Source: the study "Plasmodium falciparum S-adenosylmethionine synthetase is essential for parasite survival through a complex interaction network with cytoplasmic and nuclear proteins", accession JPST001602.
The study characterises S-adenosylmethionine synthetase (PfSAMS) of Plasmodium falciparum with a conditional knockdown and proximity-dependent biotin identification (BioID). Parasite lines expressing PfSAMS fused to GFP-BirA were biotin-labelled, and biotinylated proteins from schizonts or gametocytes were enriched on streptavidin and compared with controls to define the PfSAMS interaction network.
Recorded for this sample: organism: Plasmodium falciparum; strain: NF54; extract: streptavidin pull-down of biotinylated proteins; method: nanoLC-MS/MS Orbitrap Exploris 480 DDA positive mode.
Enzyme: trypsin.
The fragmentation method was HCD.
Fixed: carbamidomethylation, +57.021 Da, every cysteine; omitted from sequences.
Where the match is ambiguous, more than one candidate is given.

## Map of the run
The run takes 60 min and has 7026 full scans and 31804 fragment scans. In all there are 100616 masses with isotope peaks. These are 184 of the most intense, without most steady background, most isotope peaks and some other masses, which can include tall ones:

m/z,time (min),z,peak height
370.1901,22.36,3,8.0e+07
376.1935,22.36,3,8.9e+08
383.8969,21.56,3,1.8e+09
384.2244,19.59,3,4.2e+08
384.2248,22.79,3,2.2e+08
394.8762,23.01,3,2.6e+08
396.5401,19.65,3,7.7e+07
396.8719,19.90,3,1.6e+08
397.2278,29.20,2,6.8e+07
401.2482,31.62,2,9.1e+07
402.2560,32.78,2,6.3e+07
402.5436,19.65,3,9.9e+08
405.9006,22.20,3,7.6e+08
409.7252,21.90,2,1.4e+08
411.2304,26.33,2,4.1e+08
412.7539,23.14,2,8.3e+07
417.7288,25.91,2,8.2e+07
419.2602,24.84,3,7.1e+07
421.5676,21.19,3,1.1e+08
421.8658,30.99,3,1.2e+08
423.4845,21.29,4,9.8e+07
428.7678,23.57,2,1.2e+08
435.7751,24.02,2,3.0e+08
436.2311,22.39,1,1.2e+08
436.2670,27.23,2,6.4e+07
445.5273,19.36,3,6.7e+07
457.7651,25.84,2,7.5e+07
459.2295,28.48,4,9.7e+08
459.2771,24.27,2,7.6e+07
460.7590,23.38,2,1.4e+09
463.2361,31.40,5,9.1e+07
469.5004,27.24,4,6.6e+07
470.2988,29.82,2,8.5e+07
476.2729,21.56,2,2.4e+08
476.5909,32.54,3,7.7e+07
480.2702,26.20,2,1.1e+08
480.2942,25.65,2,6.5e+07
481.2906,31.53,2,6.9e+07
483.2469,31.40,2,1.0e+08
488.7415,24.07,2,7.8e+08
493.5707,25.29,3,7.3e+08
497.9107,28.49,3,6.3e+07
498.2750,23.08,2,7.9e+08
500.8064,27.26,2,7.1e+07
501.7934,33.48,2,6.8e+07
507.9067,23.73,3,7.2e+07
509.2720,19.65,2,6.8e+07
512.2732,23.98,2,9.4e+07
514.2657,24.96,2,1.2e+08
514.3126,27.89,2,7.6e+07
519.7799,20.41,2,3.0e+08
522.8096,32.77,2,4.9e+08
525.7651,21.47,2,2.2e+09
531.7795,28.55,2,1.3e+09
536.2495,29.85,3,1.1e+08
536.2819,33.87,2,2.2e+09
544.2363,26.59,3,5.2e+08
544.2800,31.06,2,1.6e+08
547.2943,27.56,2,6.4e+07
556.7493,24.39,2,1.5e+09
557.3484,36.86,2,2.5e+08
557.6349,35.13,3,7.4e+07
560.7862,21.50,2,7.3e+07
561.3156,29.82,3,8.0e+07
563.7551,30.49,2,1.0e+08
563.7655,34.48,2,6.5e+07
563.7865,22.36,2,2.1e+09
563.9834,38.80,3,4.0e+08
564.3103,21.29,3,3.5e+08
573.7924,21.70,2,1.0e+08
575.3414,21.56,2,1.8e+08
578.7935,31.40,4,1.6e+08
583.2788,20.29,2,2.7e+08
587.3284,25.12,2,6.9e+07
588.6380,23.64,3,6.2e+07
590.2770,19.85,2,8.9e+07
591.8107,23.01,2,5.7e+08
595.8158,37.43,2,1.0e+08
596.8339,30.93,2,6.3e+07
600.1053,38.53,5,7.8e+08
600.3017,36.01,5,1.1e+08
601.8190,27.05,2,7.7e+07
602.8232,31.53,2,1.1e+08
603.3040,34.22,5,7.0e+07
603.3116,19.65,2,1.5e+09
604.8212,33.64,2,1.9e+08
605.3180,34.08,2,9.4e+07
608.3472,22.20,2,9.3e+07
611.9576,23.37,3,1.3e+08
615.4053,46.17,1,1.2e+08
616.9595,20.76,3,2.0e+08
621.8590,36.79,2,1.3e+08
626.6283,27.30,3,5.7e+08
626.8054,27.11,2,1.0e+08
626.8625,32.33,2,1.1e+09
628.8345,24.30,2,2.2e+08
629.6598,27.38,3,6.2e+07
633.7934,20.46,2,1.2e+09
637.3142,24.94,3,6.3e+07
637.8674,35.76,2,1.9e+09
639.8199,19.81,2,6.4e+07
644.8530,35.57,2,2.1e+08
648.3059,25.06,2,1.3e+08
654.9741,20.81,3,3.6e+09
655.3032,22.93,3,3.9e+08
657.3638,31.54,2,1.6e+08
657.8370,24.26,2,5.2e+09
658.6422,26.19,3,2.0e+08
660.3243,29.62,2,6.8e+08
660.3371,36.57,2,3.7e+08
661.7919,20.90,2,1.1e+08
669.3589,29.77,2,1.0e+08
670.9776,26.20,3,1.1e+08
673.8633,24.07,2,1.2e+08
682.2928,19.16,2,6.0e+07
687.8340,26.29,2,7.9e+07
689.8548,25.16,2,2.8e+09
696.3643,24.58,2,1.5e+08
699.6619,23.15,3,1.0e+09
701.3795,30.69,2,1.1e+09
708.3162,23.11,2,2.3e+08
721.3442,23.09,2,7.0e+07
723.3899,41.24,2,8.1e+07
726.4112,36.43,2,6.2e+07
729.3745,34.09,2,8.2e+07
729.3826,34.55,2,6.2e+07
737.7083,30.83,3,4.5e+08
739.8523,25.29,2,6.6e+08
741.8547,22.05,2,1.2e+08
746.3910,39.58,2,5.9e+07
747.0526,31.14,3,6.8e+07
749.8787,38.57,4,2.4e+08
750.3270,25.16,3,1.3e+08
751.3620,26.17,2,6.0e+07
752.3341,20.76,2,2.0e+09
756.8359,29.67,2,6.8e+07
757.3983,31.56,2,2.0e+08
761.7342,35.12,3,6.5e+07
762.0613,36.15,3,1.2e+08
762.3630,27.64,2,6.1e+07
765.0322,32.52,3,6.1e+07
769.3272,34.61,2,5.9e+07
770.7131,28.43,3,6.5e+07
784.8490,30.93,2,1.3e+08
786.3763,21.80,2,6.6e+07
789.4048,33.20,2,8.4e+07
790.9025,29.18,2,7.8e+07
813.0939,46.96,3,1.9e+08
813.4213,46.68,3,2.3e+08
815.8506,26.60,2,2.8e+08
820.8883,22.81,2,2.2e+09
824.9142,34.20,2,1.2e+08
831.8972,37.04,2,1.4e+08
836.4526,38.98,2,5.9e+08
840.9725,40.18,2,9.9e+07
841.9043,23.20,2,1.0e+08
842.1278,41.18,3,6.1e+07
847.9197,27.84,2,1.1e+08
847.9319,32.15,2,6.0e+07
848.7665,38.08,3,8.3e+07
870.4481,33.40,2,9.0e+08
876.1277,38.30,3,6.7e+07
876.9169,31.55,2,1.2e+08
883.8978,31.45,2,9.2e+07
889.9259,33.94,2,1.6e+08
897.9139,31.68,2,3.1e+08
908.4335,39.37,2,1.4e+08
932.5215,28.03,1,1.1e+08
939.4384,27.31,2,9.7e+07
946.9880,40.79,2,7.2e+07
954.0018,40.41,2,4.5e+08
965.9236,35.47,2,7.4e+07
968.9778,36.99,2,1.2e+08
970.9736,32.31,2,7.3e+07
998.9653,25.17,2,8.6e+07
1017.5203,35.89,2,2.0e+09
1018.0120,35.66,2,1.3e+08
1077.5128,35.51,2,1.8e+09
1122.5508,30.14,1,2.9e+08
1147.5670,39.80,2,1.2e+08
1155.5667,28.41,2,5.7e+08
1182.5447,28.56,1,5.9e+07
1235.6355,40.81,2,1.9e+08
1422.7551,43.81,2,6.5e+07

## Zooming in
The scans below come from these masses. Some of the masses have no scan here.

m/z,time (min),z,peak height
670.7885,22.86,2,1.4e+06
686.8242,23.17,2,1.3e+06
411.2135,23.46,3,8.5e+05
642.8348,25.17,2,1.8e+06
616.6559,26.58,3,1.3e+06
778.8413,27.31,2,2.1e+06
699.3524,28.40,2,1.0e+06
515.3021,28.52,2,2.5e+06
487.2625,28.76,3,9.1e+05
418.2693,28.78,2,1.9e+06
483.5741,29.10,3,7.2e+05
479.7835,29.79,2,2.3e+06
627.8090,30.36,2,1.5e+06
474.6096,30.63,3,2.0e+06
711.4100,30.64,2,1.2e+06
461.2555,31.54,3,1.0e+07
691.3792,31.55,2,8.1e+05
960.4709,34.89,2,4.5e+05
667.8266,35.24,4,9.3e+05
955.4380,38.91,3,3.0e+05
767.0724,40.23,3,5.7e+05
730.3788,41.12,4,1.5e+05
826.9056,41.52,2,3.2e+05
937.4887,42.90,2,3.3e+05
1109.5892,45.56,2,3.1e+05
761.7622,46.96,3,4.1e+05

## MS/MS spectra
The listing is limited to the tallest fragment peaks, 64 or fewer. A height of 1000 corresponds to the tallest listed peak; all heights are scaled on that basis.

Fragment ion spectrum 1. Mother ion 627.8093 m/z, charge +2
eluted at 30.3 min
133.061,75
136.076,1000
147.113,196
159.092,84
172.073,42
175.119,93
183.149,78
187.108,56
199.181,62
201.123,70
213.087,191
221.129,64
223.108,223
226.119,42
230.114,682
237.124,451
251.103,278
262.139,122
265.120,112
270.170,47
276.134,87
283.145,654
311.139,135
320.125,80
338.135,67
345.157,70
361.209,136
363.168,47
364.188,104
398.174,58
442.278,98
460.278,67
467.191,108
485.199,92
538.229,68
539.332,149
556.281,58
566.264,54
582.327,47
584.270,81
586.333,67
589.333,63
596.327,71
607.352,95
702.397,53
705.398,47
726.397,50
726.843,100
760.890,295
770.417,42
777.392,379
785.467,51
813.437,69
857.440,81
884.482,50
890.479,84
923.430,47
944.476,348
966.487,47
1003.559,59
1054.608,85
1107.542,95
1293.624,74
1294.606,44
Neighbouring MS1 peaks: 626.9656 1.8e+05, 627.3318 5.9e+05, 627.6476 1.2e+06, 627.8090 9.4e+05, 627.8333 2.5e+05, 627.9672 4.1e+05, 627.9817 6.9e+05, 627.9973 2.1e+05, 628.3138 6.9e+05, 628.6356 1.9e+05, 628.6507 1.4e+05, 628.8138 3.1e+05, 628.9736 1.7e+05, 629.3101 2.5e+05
Peak identities: 147.113: y1 +K; 262.139: y2 +D; 361.209: y3 +V; 460.278: y4 +V; 607.352: y5 +F; 770.417: y6 +Y; 857.440: y7 +S; 944.476: y8 +S; 1107.542: y9 +Y; 311.139: b2 +FY; 398.174: b3 +S; 485.199: b4 +S; 589.333: y5-H2O; 467.191: b4-H2O; 283.145: a2; 320.125: int YSS-H2O; 338.135: int YSS; 136.076: immonium Y
First choice: FYSSYFVVDK
Probability correct: 0.99
Competing matches: none close

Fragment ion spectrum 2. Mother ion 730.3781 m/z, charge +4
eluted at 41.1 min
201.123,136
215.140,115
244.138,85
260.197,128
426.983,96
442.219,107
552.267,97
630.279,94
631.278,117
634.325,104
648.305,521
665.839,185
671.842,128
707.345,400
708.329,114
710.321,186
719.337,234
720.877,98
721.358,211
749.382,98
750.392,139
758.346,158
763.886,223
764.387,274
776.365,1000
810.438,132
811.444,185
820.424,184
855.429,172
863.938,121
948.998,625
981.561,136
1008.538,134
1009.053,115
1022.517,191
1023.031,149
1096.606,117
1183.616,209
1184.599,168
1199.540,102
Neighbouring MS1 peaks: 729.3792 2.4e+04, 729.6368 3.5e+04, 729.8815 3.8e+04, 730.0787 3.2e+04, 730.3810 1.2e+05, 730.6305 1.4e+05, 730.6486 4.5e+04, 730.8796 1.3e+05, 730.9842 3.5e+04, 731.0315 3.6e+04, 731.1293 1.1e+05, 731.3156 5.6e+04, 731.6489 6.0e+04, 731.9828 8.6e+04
Peak identities: 648.305: y6; 719.337: y7 +A; 776.365: y8 +G; 1022.517: y10 +FV; 215.140: b2 +LT; 710.321: b6; 707.345: b13²⁺; 763.886: b14²⁺ +I; 820.424: b15²⁺ +I; 863.938: b16²⁺ +S; 948.998: b18²⁺ +LG; 244.138: y2-H2O; 631.278: y6-NH3; 758.346: y8-H2O; 855.429: b16-NH3²⁺; 201.123: int IS; 764.387: b14²⁺ M+1
First choice: LTHDQDPDVALHAIISLGFVGAGTNNSR
Probability correct: 0.90
Competing matches: none close

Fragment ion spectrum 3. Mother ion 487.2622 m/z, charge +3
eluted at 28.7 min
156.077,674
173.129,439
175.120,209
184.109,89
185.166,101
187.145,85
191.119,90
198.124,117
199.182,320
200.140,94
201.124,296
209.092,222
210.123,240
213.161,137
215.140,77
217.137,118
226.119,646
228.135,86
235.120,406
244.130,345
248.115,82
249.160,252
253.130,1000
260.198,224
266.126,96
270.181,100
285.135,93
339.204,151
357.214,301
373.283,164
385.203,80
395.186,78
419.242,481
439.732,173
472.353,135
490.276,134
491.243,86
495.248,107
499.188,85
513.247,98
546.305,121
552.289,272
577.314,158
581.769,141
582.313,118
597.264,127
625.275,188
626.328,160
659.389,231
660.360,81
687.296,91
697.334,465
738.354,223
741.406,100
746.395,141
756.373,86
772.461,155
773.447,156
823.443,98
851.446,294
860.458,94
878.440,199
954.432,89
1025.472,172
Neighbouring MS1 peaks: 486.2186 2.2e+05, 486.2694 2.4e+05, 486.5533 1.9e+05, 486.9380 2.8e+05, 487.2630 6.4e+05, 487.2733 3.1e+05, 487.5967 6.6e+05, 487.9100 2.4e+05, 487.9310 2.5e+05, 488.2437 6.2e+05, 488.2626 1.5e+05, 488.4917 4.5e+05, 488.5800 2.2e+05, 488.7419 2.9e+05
Peak identities: 156.077: y1 +H; 253.130: y2 +P; 741.406: y6; 878.440: y7 +H; 439.732: y7²⁺; 552.289: y9²⁺ +PQ; 244.130: b2 +DK; 357.214: b3 +I; 491.243: b8²⁺; 235.120: y2-H2O; 860.458: y7-H2O; 495.248: y8-NH3²⁺; 226.119: b2-H2O; 339.204: b3-H2O; 513.247: int HFDI; 625.275: int PQHFD
First choice: DKIPQHFDILPH
Probability correct: 0.99
Competing matches: none close

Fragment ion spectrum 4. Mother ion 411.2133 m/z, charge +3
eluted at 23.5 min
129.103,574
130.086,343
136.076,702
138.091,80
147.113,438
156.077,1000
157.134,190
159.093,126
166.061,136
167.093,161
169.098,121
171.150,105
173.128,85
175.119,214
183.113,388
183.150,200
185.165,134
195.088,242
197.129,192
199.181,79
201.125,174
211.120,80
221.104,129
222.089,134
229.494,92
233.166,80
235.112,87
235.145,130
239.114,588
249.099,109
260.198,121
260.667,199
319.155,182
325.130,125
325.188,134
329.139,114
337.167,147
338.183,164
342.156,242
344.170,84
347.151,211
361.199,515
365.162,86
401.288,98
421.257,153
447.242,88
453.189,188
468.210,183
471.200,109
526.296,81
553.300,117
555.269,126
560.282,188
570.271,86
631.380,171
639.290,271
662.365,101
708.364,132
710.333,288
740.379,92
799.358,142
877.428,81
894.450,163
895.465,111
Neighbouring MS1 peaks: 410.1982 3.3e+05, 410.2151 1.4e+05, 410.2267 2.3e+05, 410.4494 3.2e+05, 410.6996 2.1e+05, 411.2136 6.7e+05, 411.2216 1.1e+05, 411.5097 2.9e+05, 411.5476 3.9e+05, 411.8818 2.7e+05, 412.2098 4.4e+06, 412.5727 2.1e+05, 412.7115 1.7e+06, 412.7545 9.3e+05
Peak identities: 156.077: y1 +H; 342.156: y2 +W; 471.200: y3 +E; 570.271: y4 +V; 894.450: y7 +PIN; 201.125: b2 +VT; 338.183: b3 +H; 662.365: b6 +PIN; 453.189: y3-H2O; 877.428: y7-NH3; 183.113: b2-H2O; 173.128: a2; 325.188: int PIN; 553.300: int PINVE; 159.093: immonium W
First choice: VTHPINVEWH
Probability correct: 0.99
Competing matches: none close

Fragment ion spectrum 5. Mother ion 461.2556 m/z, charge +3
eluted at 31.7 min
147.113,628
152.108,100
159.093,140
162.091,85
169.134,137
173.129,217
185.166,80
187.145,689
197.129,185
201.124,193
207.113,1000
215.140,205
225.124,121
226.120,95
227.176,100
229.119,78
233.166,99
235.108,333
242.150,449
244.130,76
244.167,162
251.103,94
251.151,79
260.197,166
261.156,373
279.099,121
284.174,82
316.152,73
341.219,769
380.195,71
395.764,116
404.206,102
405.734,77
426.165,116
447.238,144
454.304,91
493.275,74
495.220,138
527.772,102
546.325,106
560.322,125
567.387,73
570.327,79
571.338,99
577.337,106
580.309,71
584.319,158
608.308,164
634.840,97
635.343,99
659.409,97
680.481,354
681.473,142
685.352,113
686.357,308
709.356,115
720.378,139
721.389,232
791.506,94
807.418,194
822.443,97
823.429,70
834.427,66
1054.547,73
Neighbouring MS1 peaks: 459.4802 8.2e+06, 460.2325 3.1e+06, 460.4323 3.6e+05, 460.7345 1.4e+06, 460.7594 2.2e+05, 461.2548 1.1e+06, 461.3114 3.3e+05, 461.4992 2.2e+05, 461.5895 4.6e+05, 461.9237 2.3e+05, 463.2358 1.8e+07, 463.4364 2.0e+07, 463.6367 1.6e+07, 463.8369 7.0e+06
Peak identities: 147.113: y1 +K; 261.156: y2 +N; 447.238: y3 +W; 560.322: y4 +I; 405.734: y6²⁺ +HL; 1054.547: y8 +DE; 527.772: y8²⁺; 584.319: y9²⁺ +L; 634.840: y10²⁺ +T; 215.140: b2 +LT; 709.356: b6; 822.443: b7 +L; 244.130: y2-NH3; 197.129: b2-H2O; 187.145: a2; 380.195: int EHL; 495.220: int LDEH; 159.093: immonium W; 635.343: y10²⁺ M+1
First choice: LTLDEHLIWNK
Probability correct: 0.99
Competing matches: none close

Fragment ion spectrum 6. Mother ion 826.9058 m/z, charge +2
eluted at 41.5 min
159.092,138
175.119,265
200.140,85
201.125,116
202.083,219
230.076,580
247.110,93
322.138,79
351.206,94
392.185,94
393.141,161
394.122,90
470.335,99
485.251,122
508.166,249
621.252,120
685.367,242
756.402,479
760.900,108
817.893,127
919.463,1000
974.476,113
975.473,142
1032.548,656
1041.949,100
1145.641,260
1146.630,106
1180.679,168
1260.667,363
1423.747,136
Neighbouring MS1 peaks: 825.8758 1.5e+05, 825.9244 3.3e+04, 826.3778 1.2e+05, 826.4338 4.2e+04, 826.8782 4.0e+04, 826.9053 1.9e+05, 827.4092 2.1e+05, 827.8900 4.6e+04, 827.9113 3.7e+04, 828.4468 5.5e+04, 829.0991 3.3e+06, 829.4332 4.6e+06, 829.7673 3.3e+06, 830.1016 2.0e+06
Peak identities: 175.119: y1 +R; 485.251: y3 +FY; 685.367: y5 +SI; 756.402: y6 +A; 919.463: y7 +Y; 1032.548: y8 +L; 1145.641: y9 +L; 1260.667: y10 +D; 1423.747: y11 +Y; 230.076: b2 +ND; 393.141: b3 +Y; 508.166: b4 +D; 621.252: b5 +L; 202.083: a2; 817.893: precursor-H2O²⁺; 201.125: int SI; 322.138: int YAS; 394.122: int DYD
First choice: NDYDLLYASIFYR
Probability correct: 0.99
Competing matches: none close

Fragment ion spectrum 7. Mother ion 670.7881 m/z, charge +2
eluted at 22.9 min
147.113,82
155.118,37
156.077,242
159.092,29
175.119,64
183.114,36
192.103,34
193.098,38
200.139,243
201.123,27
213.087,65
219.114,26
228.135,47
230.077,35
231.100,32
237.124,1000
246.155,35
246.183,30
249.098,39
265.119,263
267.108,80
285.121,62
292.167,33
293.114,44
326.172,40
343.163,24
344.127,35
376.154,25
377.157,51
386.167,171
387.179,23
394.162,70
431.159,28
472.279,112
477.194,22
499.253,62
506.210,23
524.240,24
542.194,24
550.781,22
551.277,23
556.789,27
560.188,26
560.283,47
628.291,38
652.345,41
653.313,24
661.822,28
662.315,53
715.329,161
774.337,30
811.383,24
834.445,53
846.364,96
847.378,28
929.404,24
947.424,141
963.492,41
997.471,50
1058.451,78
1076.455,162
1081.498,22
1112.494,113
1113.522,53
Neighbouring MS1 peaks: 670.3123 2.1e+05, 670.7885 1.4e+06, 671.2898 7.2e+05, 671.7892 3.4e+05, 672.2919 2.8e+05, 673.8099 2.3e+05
Peak identities: 156.077: y1 +H; 285.121: y2 +E; 386.167: y3 +T; 499.253: y4 +I; 628.291: y5 +E; 715.329: y6 +S; 846.364: y7 +M; 947.424: y8 +T; 1076.455: y9 +E; 265.119: b2 +TY; 394.162: b3 +E; 267.108: y2-H2O; 929.404: y8-H2O; 1058.451: y9-H2O; 376.154: b3-H2O; 477.194: b4-H2O; 237.124: a2; 213.087: int ET-H2O; 231.100: int ET; 293.114: int YE
First choice: TYETMSEITEH
Probability correct: 0.99
Competing matches: none close

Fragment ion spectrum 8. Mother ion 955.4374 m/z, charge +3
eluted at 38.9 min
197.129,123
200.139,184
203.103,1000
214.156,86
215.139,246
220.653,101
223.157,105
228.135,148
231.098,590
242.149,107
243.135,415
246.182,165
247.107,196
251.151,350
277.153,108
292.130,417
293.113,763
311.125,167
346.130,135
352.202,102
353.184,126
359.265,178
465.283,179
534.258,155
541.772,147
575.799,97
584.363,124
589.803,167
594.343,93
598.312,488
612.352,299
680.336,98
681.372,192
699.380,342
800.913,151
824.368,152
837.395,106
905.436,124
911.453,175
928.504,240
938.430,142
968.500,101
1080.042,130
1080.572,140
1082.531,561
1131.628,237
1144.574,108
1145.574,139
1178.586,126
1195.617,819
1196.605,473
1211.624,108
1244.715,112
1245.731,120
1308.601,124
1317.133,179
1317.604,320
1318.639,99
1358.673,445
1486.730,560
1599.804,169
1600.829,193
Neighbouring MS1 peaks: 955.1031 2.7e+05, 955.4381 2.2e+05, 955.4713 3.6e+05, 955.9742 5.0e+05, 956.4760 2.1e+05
Peak identities: 246.182: y2 +VK; 359.265: y3 +L; 1131.628: y10; 1244.715: y11 +L; 1080.042: y18²⁺; 1144.574: y19²⁺ +E; 231.098: b2 +TE; 346.130: b3 +D; 1308.601: y22-NH3²⁺; 203.103: a2
First choice: TEDDDEDDYTEYKLTESIDNILVK via the M+1 peak
Probability correct: 0.90
Competing matches: none close

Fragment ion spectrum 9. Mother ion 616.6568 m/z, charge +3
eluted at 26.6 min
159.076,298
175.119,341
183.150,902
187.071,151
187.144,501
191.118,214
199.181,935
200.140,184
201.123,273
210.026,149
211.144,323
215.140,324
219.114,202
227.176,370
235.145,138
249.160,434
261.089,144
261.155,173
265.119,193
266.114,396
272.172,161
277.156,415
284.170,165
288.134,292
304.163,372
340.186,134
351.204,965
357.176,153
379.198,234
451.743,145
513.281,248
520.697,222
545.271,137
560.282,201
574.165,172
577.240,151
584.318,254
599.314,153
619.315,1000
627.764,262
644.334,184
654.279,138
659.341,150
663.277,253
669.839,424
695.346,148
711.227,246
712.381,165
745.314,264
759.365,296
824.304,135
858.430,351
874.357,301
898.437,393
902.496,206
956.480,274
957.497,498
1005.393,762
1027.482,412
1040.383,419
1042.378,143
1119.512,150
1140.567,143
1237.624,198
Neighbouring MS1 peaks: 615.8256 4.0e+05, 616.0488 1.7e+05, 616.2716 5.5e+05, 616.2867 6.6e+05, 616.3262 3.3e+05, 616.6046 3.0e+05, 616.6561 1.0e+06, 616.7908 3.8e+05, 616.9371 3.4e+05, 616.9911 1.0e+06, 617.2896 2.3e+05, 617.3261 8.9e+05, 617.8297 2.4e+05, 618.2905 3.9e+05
Peak identities: 284.170: y2 +HK; 513.281: y5 +GTA; 584.318: y6 +A; 712.381: y7 +Q; 898.437: y9 +GE; 1027.482: y10 +E; 1140.567: y11 +L; 1237.624: y12 +P; 619.315: y12²⁺; 669.839: y13²⁺ +T; 187.071: b2 +EG; 695.346: y7-NH3; 266.114: b3-H2O; 379.198: b4-H2O; 159.076: a2; 340.186: int PLE
First choice: EGPIITPLEGEQAGTAHK
Probability correct: 0.99
Competing matches: none close

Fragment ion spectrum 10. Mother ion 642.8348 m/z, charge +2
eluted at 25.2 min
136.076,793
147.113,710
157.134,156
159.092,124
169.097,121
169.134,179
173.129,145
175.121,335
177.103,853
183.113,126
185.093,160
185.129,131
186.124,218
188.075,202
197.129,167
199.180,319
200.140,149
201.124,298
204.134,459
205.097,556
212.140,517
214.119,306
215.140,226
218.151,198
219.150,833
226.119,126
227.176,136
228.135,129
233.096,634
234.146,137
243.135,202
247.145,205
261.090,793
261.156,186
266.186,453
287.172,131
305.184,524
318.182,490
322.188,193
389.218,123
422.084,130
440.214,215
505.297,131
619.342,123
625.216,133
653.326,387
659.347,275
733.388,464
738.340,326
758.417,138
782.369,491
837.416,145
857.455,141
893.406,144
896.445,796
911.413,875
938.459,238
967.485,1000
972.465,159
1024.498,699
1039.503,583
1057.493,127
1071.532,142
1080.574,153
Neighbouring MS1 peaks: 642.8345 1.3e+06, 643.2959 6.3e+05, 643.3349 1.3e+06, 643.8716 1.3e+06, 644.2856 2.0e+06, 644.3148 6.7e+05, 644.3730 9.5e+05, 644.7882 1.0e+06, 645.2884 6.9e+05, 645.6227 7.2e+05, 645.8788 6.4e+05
Peak identities: 147.113: y1 +K; 218.151: y2 +A; 505.297: y5 +SSI; 619.342: y6 +N; 733.388: y7 +N; 896.445: y8 +Y; 967.485: y9 +A; 1080.574: y10 +I; 205.097: b2 +GF; 318.182: b3 +I; 389.218: b4 +A; 200.140: y2-H2O; 201.124: y2-NH3; 440.214: y8-NH3²⁺; 177.103: a2; 136.076: immonium Y
First choice: GFIAYNNSSIAK
Probability correct: 0.99
Competing matches: none close
Likely also present: FVTTVNTDFNK/2 at m/z 643.33, with 247.145: b2; 261.156: y2; 738.340: y6; 837.416: y7; 938.459: y8; 1039.503: y9

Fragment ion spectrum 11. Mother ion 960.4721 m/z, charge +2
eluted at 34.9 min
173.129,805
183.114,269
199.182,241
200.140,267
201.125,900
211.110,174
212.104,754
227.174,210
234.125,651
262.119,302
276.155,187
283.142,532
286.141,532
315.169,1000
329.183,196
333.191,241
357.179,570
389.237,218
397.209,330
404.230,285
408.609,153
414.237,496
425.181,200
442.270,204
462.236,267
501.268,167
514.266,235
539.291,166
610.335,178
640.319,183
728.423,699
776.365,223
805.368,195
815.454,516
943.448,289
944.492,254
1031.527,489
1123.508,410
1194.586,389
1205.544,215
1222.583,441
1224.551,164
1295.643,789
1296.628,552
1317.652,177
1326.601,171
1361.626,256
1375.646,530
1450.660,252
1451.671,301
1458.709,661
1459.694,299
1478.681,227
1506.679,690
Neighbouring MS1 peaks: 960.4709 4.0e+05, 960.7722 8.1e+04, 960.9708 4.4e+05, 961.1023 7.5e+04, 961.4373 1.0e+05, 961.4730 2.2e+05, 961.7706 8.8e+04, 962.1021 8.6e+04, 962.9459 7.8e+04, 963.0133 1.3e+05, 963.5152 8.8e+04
Peak identities: 276.155: y2 +EK; 389.237: y3 +I; 728.423: y6 +PLE; 815.454: y7 +S; 944.492: y8 +E; 1031.527: y9 +S; 1194.586: y10 +Y; 1295.643: y11 +T; 1458.709: y12 +Y; 201.125: b2 +SI; 315.169: b3 +N; 462.236: b4 +F; 183.114: b2-H2O; 173.129: a2; 425.181: int NFY
First choice: SINFYTYSESPLEIEK
Probability correct: 0.99
Competing matches: none close

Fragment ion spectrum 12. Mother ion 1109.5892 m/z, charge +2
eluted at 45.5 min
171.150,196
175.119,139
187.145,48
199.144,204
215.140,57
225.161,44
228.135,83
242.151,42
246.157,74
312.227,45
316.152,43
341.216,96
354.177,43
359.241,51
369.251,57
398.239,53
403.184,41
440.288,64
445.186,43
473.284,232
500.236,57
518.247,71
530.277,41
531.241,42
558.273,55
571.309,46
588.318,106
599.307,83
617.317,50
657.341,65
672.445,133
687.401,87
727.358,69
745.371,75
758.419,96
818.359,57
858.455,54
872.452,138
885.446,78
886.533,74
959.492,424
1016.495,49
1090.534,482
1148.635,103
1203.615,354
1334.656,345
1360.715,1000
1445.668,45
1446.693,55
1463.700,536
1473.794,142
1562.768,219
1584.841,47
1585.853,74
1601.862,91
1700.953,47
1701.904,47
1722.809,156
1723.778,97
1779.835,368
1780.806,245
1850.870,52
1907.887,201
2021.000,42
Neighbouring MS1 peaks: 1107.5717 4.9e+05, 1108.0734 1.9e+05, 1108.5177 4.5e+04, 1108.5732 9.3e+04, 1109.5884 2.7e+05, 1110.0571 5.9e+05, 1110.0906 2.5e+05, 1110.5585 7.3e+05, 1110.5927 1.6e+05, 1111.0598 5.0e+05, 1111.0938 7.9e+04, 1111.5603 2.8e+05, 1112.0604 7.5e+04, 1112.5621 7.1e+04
Peak identities: 175.119: y1 +R; 672.445: y6; 886.533: y8 +VD; 1148.635: y10 +FD; 1360.715: y12 +PD; 1473.794: y13 +I; 1601.862: y14 +Q; 1700.953: y15 +V; 215.140: b2 +TL; 518.247: b5 +SSE; 617.317: b6 +V; 745.371: b7 +Q; 858.455: b8 +I; 1584.841: y14-NH3; 500.236: b5-H2O; 599.307: b6-H2O; 727.358: b7-H2O; 187.145: a2; 316.152: int SEV; 403.184: int SSEV; 1585.853: y14-NH3 M+1
First choice: TLSSEVQIPDFDVDLGTILR
Probability correct: 0.90
Competing matches: none close

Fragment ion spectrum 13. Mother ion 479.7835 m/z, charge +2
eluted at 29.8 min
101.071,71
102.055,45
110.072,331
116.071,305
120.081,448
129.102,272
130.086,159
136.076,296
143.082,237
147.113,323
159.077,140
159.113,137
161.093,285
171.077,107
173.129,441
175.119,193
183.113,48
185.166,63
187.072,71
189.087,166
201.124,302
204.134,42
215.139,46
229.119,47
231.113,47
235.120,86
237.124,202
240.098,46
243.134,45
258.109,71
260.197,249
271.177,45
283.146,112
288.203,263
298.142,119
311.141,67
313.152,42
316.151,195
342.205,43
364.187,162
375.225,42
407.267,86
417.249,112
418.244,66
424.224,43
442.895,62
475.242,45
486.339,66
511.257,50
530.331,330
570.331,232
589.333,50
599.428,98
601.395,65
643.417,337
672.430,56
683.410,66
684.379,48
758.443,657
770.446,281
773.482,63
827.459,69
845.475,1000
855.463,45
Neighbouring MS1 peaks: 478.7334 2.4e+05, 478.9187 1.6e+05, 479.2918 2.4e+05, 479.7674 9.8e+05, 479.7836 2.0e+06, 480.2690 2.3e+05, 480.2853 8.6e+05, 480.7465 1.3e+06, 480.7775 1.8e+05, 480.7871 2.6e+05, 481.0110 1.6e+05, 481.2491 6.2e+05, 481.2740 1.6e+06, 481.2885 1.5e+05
Peak identities: 175.119: y1 +R; 288.203: y2 +L; 417.249: y3 +E; 530.331: y4 +I; 643.417: y5 +I; 758.443: y6 +D; 845.475: y7 +S; 201.124: b2 +IS; 316.151: b3 +D; 271.177: y2-NH3; 827.459: y7-H2O; 183.113: b2-H2O; 298.142: b3-H2O; 173.129: a2; 342.205: int DII; 102.055: immonium E
First choice: ISDIIELR
Probability correct: 0.99
Competing matches: none close
Likely also present: STSIYFLK/2 at m/z 479.77, with 147.113: y1; 189.087: b2; 260.197: y2; 407.267: y3; 570.331: y4; 683.410: y5; 770.446: y6

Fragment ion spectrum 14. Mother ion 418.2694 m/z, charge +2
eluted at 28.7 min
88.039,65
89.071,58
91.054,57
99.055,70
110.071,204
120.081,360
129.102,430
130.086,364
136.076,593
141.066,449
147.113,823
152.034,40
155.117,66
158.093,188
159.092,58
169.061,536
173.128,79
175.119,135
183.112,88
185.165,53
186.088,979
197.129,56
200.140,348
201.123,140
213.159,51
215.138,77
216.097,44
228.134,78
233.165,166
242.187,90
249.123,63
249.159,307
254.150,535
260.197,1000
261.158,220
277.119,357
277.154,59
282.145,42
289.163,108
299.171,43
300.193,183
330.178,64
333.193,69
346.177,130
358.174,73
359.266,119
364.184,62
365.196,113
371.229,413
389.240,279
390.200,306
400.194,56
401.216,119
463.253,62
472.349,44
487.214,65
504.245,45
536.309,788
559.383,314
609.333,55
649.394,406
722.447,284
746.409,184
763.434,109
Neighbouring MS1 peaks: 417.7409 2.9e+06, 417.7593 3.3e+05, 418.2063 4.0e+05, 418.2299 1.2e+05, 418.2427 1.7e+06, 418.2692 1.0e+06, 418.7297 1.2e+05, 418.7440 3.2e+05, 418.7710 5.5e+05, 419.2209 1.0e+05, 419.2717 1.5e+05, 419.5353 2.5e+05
Peak identities: 147.113: y1 +K; 260.197: y2 +L; 359.266: y3 +V; 472.349: y4 +I; 559.383: y5 +S; 722.447: y6 +Y; 277.154: b2 +IY; 364.184: b3 +S; 129.102: y1-H2O; 130.086: y1-NH3; 242.187: y2-H2O; 346.177: b3-H2O; 249.159: a2; 300.193: int SIV; 463.253: int YSIV; 136.076: immonium Y
First choice: IYSIVLK
Probability correct: 0.99
Competing matches: none close
Likely also present: ANIFEIK/2 at m/z 417.74, with 186.088: b2; 299.171: b3; 389.240: y3; 536.309: y4; 649.394: y5; 763.434: y6

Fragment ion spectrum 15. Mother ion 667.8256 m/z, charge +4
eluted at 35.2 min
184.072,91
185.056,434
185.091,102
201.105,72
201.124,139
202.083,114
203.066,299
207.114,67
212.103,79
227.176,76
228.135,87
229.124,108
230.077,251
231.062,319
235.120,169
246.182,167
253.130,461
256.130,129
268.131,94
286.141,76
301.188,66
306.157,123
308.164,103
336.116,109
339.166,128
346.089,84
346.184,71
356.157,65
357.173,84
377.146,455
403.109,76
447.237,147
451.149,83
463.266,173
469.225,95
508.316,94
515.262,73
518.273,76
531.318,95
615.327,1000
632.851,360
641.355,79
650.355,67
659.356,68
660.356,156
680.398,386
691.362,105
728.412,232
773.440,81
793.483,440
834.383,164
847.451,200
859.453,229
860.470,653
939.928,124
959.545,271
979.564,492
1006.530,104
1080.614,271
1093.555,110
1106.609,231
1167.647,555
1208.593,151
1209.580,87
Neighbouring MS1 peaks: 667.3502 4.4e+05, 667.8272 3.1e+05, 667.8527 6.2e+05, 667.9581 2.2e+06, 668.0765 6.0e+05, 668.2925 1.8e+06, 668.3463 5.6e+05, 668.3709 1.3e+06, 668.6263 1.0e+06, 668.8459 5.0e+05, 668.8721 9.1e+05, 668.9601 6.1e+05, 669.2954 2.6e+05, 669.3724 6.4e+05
Peak identities: 253.130: y2 +PH; 463.266: y4 +PI; 691.362: y6 +PM; 346.184: y6²⁺; 834.383: b14²⁺; 939.928: b16²⁺ +PN; 235.120: y2-H2O; 201.124: a2
First choice: IDVSHYDIESLEHEPNVPMPIPH
Probability correct: 0.60
Competing matches: none close

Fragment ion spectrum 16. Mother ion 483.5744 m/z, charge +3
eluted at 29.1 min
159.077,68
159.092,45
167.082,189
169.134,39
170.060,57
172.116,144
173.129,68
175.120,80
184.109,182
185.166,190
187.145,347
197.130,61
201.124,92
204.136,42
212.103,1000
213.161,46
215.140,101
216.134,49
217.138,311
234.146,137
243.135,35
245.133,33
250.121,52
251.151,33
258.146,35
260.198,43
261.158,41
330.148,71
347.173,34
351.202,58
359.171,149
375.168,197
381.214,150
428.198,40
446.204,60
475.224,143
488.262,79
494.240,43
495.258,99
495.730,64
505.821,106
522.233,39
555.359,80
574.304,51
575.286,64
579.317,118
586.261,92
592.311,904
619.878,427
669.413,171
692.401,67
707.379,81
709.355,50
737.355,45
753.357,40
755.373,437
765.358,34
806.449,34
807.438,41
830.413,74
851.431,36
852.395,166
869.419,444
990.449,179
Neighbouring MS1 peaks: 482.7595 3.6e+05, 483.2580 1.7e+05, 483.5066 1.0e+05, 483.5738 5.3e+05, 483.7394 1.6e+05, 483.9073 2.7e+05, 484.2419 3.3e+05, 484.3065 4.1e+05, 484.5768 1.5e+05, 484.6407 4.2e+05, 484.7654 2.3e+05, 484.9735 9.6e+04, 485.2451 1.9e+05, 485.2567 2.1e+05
Peak identities: 351.202: y3 +GFK; 488.262: y4 +H; 830.413: y7 +DNI; 990.449: y8 +C; 495.730: y8²⁺; 245.133: b2 +ML; 217.138: a2
First choice: MLTLCDNIHGFK
Probability correct: 0.60
Competing matches: none close

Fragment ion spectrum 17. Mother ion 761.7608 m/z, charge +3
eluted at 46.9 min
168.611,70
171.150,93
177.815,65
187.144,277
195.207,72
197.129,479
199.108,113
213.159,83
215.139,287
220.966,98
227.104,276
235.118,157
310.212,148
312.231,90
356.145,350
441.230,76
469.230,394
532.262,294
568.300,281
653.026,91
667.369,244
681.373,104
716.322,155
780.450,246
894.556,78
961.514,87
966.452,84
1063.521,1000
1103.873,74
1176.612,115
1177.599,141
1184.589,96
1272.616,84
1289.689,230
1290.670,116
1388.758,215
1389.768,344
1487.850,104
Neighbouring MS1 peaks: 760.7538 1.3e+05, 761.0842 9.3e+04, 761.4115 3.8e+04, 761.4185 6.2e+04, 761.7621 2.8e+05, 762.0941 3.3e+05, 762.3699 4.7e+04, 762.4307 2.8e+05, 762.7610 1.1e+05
Peak identities: 716.322: y5; 966.452: y7 +HI; 1063.521: y8 +P; 532.262: y8²⁺; 1176.612: y9 +I; 1289.689: y10 +L; 1388.758: y11 +V; 1487.850: y12 +V; 215.139: b2 +IT; 197.129: b2-H2O; 310.212: b3-H2O; 187.144: a2; 199.108: int PE-CO; 213.159: int LV; 227.104: int PE; 235.118: int PH; 312.231: int LVV; 356.145: int PEE; 469.230: int IPEE; 568.300: int PEELV; 667.369: int PEELVV; 1389.768: y11 M+1
First choice: ITIPEELVVLIPHIEYNYK
Probability correct: 0.90
Competing matches: none close

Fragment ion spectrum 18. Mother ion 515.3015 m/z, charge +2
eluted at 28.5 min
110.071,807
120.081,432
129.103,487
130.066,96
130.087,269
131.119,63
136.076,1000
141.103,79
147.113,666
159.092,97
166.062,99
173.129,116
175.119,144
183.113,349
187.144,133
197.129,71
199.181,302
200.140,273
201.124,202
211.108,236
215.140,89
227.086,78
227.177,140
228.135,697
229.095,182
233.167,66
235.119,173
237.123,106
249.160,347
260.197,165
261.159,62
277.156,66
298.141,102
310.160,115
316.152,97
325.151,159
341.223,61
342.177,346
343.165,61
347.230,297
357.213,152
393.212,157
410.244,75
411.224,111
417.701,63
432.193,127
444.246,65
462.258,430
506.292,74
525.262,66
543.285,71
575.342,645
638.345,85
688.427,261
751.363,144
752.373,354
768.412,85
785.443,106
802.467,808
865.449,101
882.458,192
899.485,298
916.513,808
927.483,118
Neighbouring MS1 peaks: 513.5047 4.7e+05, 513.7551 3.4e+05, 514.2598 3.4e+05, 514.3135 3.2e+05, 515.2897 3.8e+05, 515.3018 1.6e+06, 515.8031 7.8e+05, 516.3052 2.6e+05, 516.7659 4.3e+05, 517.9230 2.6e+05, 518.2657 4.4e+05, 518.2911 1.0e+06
Peak identities: 147.113: y1 +K; 260.197: y2 +I; 347.230: y3 +S; 462.258: y4 +D; 575.342: y5 +I; 688.427: y6 +L; 802.467: y7 +N; 916.513: y8 +N; 228.135: b2 +IN; 342.177: b3 +N; 129.103: y1-H2O; 130.087: y1-NH3; 444.246: y4-H2O; 785.443: y7-NH3; 899.485: y8-NH3; 211.108: b2-NH3; 325.151: b3-NH3; 200.140: a2; 506.292: precursor-H2O²⁺; 173.129: int SI-CO; 183.113: int SI-H2O; 199.181: int LI-CO; 201.124: int SI; 227.177: int LI; 229.095: int NN; 298.141: int IDS-H2O; 316.152: int IDS
First choice: INNLIDSIK
Probability correct: 0.99
Competing matches: none close

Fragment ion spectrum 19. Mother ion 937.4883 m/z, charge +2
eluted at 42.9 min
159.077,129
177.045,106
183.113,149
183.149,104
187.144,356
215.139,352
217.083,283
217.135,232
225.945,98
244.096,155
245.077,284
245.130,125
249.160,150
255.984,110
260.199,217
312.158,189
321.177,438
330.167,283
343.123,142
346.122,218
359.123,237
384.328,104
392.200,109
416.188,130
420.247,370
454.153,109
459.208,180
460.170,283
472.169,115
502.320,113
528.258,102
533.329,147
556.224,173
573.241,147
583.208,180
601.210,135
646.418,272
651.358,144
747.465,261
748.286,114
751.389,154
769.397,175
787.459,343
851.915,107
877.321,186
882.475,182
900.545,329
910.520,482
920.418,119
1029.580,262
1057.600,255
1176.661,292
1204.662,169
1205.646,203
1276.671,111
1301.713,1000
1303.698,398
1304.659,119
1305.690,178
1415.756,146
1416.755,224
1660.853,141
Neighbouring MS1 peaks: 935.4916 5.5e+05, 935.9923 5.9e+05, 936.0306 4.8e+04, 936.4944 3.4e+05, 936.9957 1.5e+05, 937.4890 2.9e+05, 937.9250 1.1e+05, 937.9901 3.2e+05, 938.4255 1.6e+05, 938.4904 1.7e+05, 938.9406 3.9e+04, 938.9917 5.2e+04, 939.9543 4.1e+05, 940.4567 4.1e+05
Peak identities: 321.177: y3 +SSK; 420.247: y4 +V; 533.329: y5 +I; 646.418: y6 +L; 747.465: y7 +T; 910.520: y8 +Y; 1057.600: y9 +F; 1204.662: y10 +F; 1301.713: y11 +P; 651.358: y11²⁺; 1415.756: y12 +N; 215.139: b2 +IT; 330.167: b3 +D; 459.208: b4 +E; 312.158: b3-H2O; 556.224: b5-NH3; 187.144: a2; 217.083: int TD; 217.135: int PF-CO; 245.077: int DE; 245.130: int PF; 346.122: int TDE; 460.170: int TDEN; 769.397: int PFFYTL; 1416.755: y12 M+1
First choice: ITDENPFFYTLIVSSK
Probability correct: 0.99
Competing matches: none close

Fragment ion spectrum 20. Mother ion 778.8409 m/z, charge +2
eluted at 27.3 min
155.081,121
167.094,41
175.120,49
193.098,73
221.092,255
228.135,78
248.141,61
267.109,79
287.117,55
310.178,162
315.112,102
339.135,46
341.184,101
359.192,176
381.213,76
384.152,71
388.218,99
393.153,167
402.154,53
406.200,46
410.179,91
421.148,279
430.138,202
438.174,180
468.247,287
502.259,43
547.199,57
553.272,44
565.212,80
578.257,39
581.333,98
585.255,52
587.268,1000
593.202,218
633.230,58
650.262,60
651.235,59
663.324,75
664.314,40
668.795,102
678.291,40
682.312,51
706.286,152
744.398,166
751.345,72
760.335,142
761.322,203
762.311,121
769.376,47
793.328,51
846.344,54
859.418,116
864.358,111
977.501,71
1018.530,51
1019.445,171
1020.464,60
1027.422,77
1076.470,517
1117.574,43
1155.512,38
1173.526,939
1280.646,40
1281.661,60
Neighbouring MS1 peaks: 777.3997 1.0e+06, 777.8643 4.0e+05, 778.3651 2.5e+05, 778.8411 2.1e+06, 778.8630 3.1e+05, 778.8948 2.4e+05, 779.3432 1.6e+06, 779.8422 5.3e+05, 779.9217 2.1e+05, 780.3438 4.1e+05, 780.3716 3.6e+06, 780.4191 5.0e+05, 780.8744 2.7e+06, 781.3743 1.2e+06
Peak identities: 310.178: y2 +YK; 381.213: y3 +A; 468.247: y4 +S; 581.333: y5 +I; 744.398: y6 +Y; 859.418: y7 +D; 1019.445: y8 +C; 1076.470: y9 +G; 1173.526: y10 +P; 587.268: y10²⁺; 668.795: y11²⁺ +Y; 221.092: b2 +YG; 384.152: b3 +Y; 1155.512: y10-H2O; 578.257: y10-H2O²⁺; 193.098: a2; 155.081: int PG; 315.112: int PGC; 430.138: int PGCD; 593.202: int PGCDY; 706.286: int PGCDYI
First choice: YGYPGCDYISAYK
Probability correct: 0.99
Competing matches: none close

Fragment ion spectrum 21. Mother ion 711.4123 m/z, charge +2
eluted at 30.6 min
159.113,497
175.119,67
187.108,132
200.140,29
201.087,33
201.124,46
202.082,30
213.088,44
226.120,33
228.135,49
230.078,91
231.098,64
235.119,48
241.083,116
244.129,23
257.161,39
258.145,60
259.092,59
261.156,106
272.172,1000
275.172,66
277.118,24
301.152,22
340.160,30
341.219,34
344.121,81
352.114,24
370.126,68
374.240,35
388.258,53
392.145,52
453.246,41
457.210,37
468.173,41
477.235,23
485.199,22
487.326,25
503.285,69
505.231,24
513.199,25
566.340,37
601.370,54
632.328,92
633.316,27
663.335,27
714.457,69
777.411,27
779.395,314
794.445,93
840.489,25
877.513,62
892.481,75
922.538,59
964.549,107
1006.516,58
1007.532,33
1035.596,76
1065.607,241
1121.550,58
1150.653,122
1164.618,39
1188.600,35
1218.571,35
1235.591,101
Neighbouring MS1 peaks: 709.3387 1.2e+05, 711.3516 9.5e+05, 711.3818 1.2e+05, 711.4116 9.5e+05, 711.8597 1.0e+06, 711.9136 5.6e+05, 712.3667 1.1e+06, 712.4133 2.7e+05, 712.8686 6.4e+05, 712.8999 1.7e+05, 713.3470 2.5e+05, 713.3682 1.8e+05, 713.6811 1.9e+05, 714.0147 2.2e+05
Peak identities: 175.119: y1 +R; 272.172: y2 +P; 840.489: y7; 1065.607: y9 +PQ; 922.538: b8; 1150.653: b10 +ID; 201.124: a2; 340.160: int PQN; 341.219: int NLL; 453.246: int PQNL
First choice: DLKPQNLLIDPR
Probability correct: 0.90
Competing matches: none close
Likely also present: SVNDNIFEDIQK/2 at m/z 711.35, with 187.108: b2; 275.172: y2; 301.152: b3; 388.258: y3; 503.285: y4; 632.328: y5; 779.395: y6; 892.481: y7; 1006.516: y8; 1121.550: y9; 1235.591: y10

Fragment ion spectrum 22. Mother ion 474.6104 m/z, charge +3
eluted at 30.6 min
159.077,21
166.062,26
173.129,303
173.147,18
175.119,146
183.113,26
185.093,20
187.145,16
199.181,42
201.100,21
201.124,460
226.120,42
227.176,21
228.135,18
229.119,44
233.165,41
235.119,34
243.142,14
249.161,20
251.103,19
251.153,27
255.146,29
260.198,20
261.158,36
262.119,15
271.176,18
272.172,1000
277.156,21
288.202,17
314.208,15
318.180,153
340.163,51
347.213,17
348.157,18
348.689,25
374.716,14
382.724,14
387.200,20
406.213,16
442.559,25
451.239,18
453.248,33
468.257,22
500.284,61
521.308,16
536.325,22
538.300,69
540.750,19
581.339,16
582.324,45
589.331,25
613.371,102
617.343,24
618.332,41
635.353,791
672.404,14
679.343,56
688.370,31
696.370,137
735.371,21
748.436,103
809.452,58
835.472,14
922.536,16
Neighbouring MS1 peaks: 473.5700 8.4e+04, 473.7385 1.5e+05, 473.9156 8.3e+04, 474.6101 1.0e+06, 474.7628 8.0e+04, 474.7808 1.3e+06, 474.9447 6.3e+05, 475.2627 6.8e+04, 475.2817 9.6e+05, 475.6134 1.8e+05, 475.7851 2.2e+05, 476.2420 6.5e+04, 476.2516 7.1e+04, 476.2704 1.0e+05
Same neutral mass as scan 21, at another charge and at about the same time. The peaks in common include scan 21's b8, y1 and y2.
Peak identities: 175.119: y1 +R; 272.172: y2 +P; 387.200: y3 +D; 500.284: y4 +I; 613.371: y5 +L; 229.119: b2 +DL; 582.324: b5 +KPQ; 696.370: b6 +N; 348.689: b6²⁺; 809.452: b7 +L; 922.536: b8 +L; 255.146: y2-NH3; 679.343: b6-NH3; 201.124: a2; 199.181: int LL-CO; 226.120: int PQ; 227.176: int LL; 228.135: int NL; 340.163: int PQN; 453.248: int PQNL; 468.257: int KPQN
First choice: DLKPQNLLIDPR
Probability correct: 0.99
Competing matches: none close

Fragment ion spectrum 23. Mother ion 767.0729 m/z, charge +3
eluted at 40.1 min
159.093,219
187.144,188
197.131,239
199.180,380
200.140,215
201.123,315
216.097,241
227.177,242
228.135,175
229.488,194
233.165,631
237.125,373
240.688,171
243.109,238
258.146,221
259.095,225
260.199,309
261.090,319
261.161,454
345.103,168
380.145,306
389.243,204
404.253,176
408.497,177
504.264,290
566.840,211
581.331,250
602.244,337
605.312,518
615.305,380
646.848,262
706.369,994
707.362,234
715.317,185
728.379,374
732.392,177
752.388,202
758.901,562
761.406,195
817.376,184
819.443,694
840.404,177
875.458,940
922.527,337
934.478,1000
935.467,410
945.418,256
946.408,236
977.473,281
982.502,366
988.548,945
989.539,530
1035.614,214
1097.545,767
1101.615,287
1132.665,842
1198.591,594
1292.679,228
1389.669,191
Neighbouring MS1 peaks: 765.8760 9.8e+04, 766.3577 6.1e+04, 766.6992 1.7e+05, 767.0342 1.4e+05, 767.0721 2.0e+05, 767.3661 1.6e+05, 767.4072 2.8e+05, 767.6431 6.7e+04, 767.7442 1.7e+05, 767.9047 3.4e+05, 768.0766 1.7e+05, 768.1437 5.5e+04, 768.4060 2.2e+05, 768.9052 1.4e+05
Peak identities: 389.243: y3 +LEK; 504.264: y4 +D; 605.312: y5 +T; 706.369: y6 +T; 819.443: y7 +L; 934.478: y8 +D; 1097.545: y9 +Y; 1198.591: y10 +T; 261.161: b2 +LF; 875.458: b7; 988.548: b8 +I; 1101.615: b9 +L; 258.146: y2-H2O; 233.165: a2; 761.406: precursor-NH3³⁺; 199.180: int IL-CO; 227.177: int IL; 259.095: int EE; 380.145: int TYD
First choice: LFLKEEDILTYDLTTDLEK
Probability correct: 0.99
Competing matches: none close

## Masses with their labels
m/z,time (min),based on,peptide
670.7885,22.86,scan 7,TYETMSEITEH
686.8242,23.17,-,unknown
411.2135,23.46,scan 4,VTHPINVEWH
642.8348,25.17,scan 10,GFIAYNNSSIAK
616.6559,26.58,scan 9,EGPIITPLEGEQAGTAHK
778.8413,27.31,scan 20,YGYPGCDYISAYK
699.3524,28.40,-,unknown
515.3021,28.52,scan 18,INNLIDSIK
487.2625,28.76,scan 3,DKIPQHFDILPH
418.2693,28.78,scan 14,IYSIVLK
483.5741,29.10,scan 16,MLTLCDNIHGFK (uncertain)
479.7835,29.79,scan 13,ISDIIELR
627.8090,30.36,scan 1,FYSSYFVVDK
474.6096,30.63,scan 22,DLKPQNLLIDPR
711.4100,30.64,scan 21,DLKPQNLLIDPR
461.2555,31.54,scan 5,LTLDEHLIWNK
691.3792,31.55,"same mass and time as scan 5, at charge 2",LTLDEHLIWNK
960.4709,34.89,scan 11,SINFYTYSESPLEIEK
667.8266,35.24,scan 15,IDVSHYDIESLEHEPNVPMPIPH (uncertain)
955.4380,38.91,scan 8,TEDDDEDDYTEYKLTESIDNILVK via the M+1 peak
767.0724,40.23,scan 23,LFLKEEDILTYDLTTDLEK
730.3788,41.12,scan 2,LTHDQDPDVALHAIISLGFVGAGTNNSR
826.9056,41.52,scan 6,NDYDLLYASIFYR
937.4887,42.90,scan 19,ITDENPFFYTLIVSSK
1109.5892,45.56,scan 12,TLSSEVQIPDFDVDLGTILR
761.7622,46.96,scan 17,ITIPEELVVLIPHIEYNYK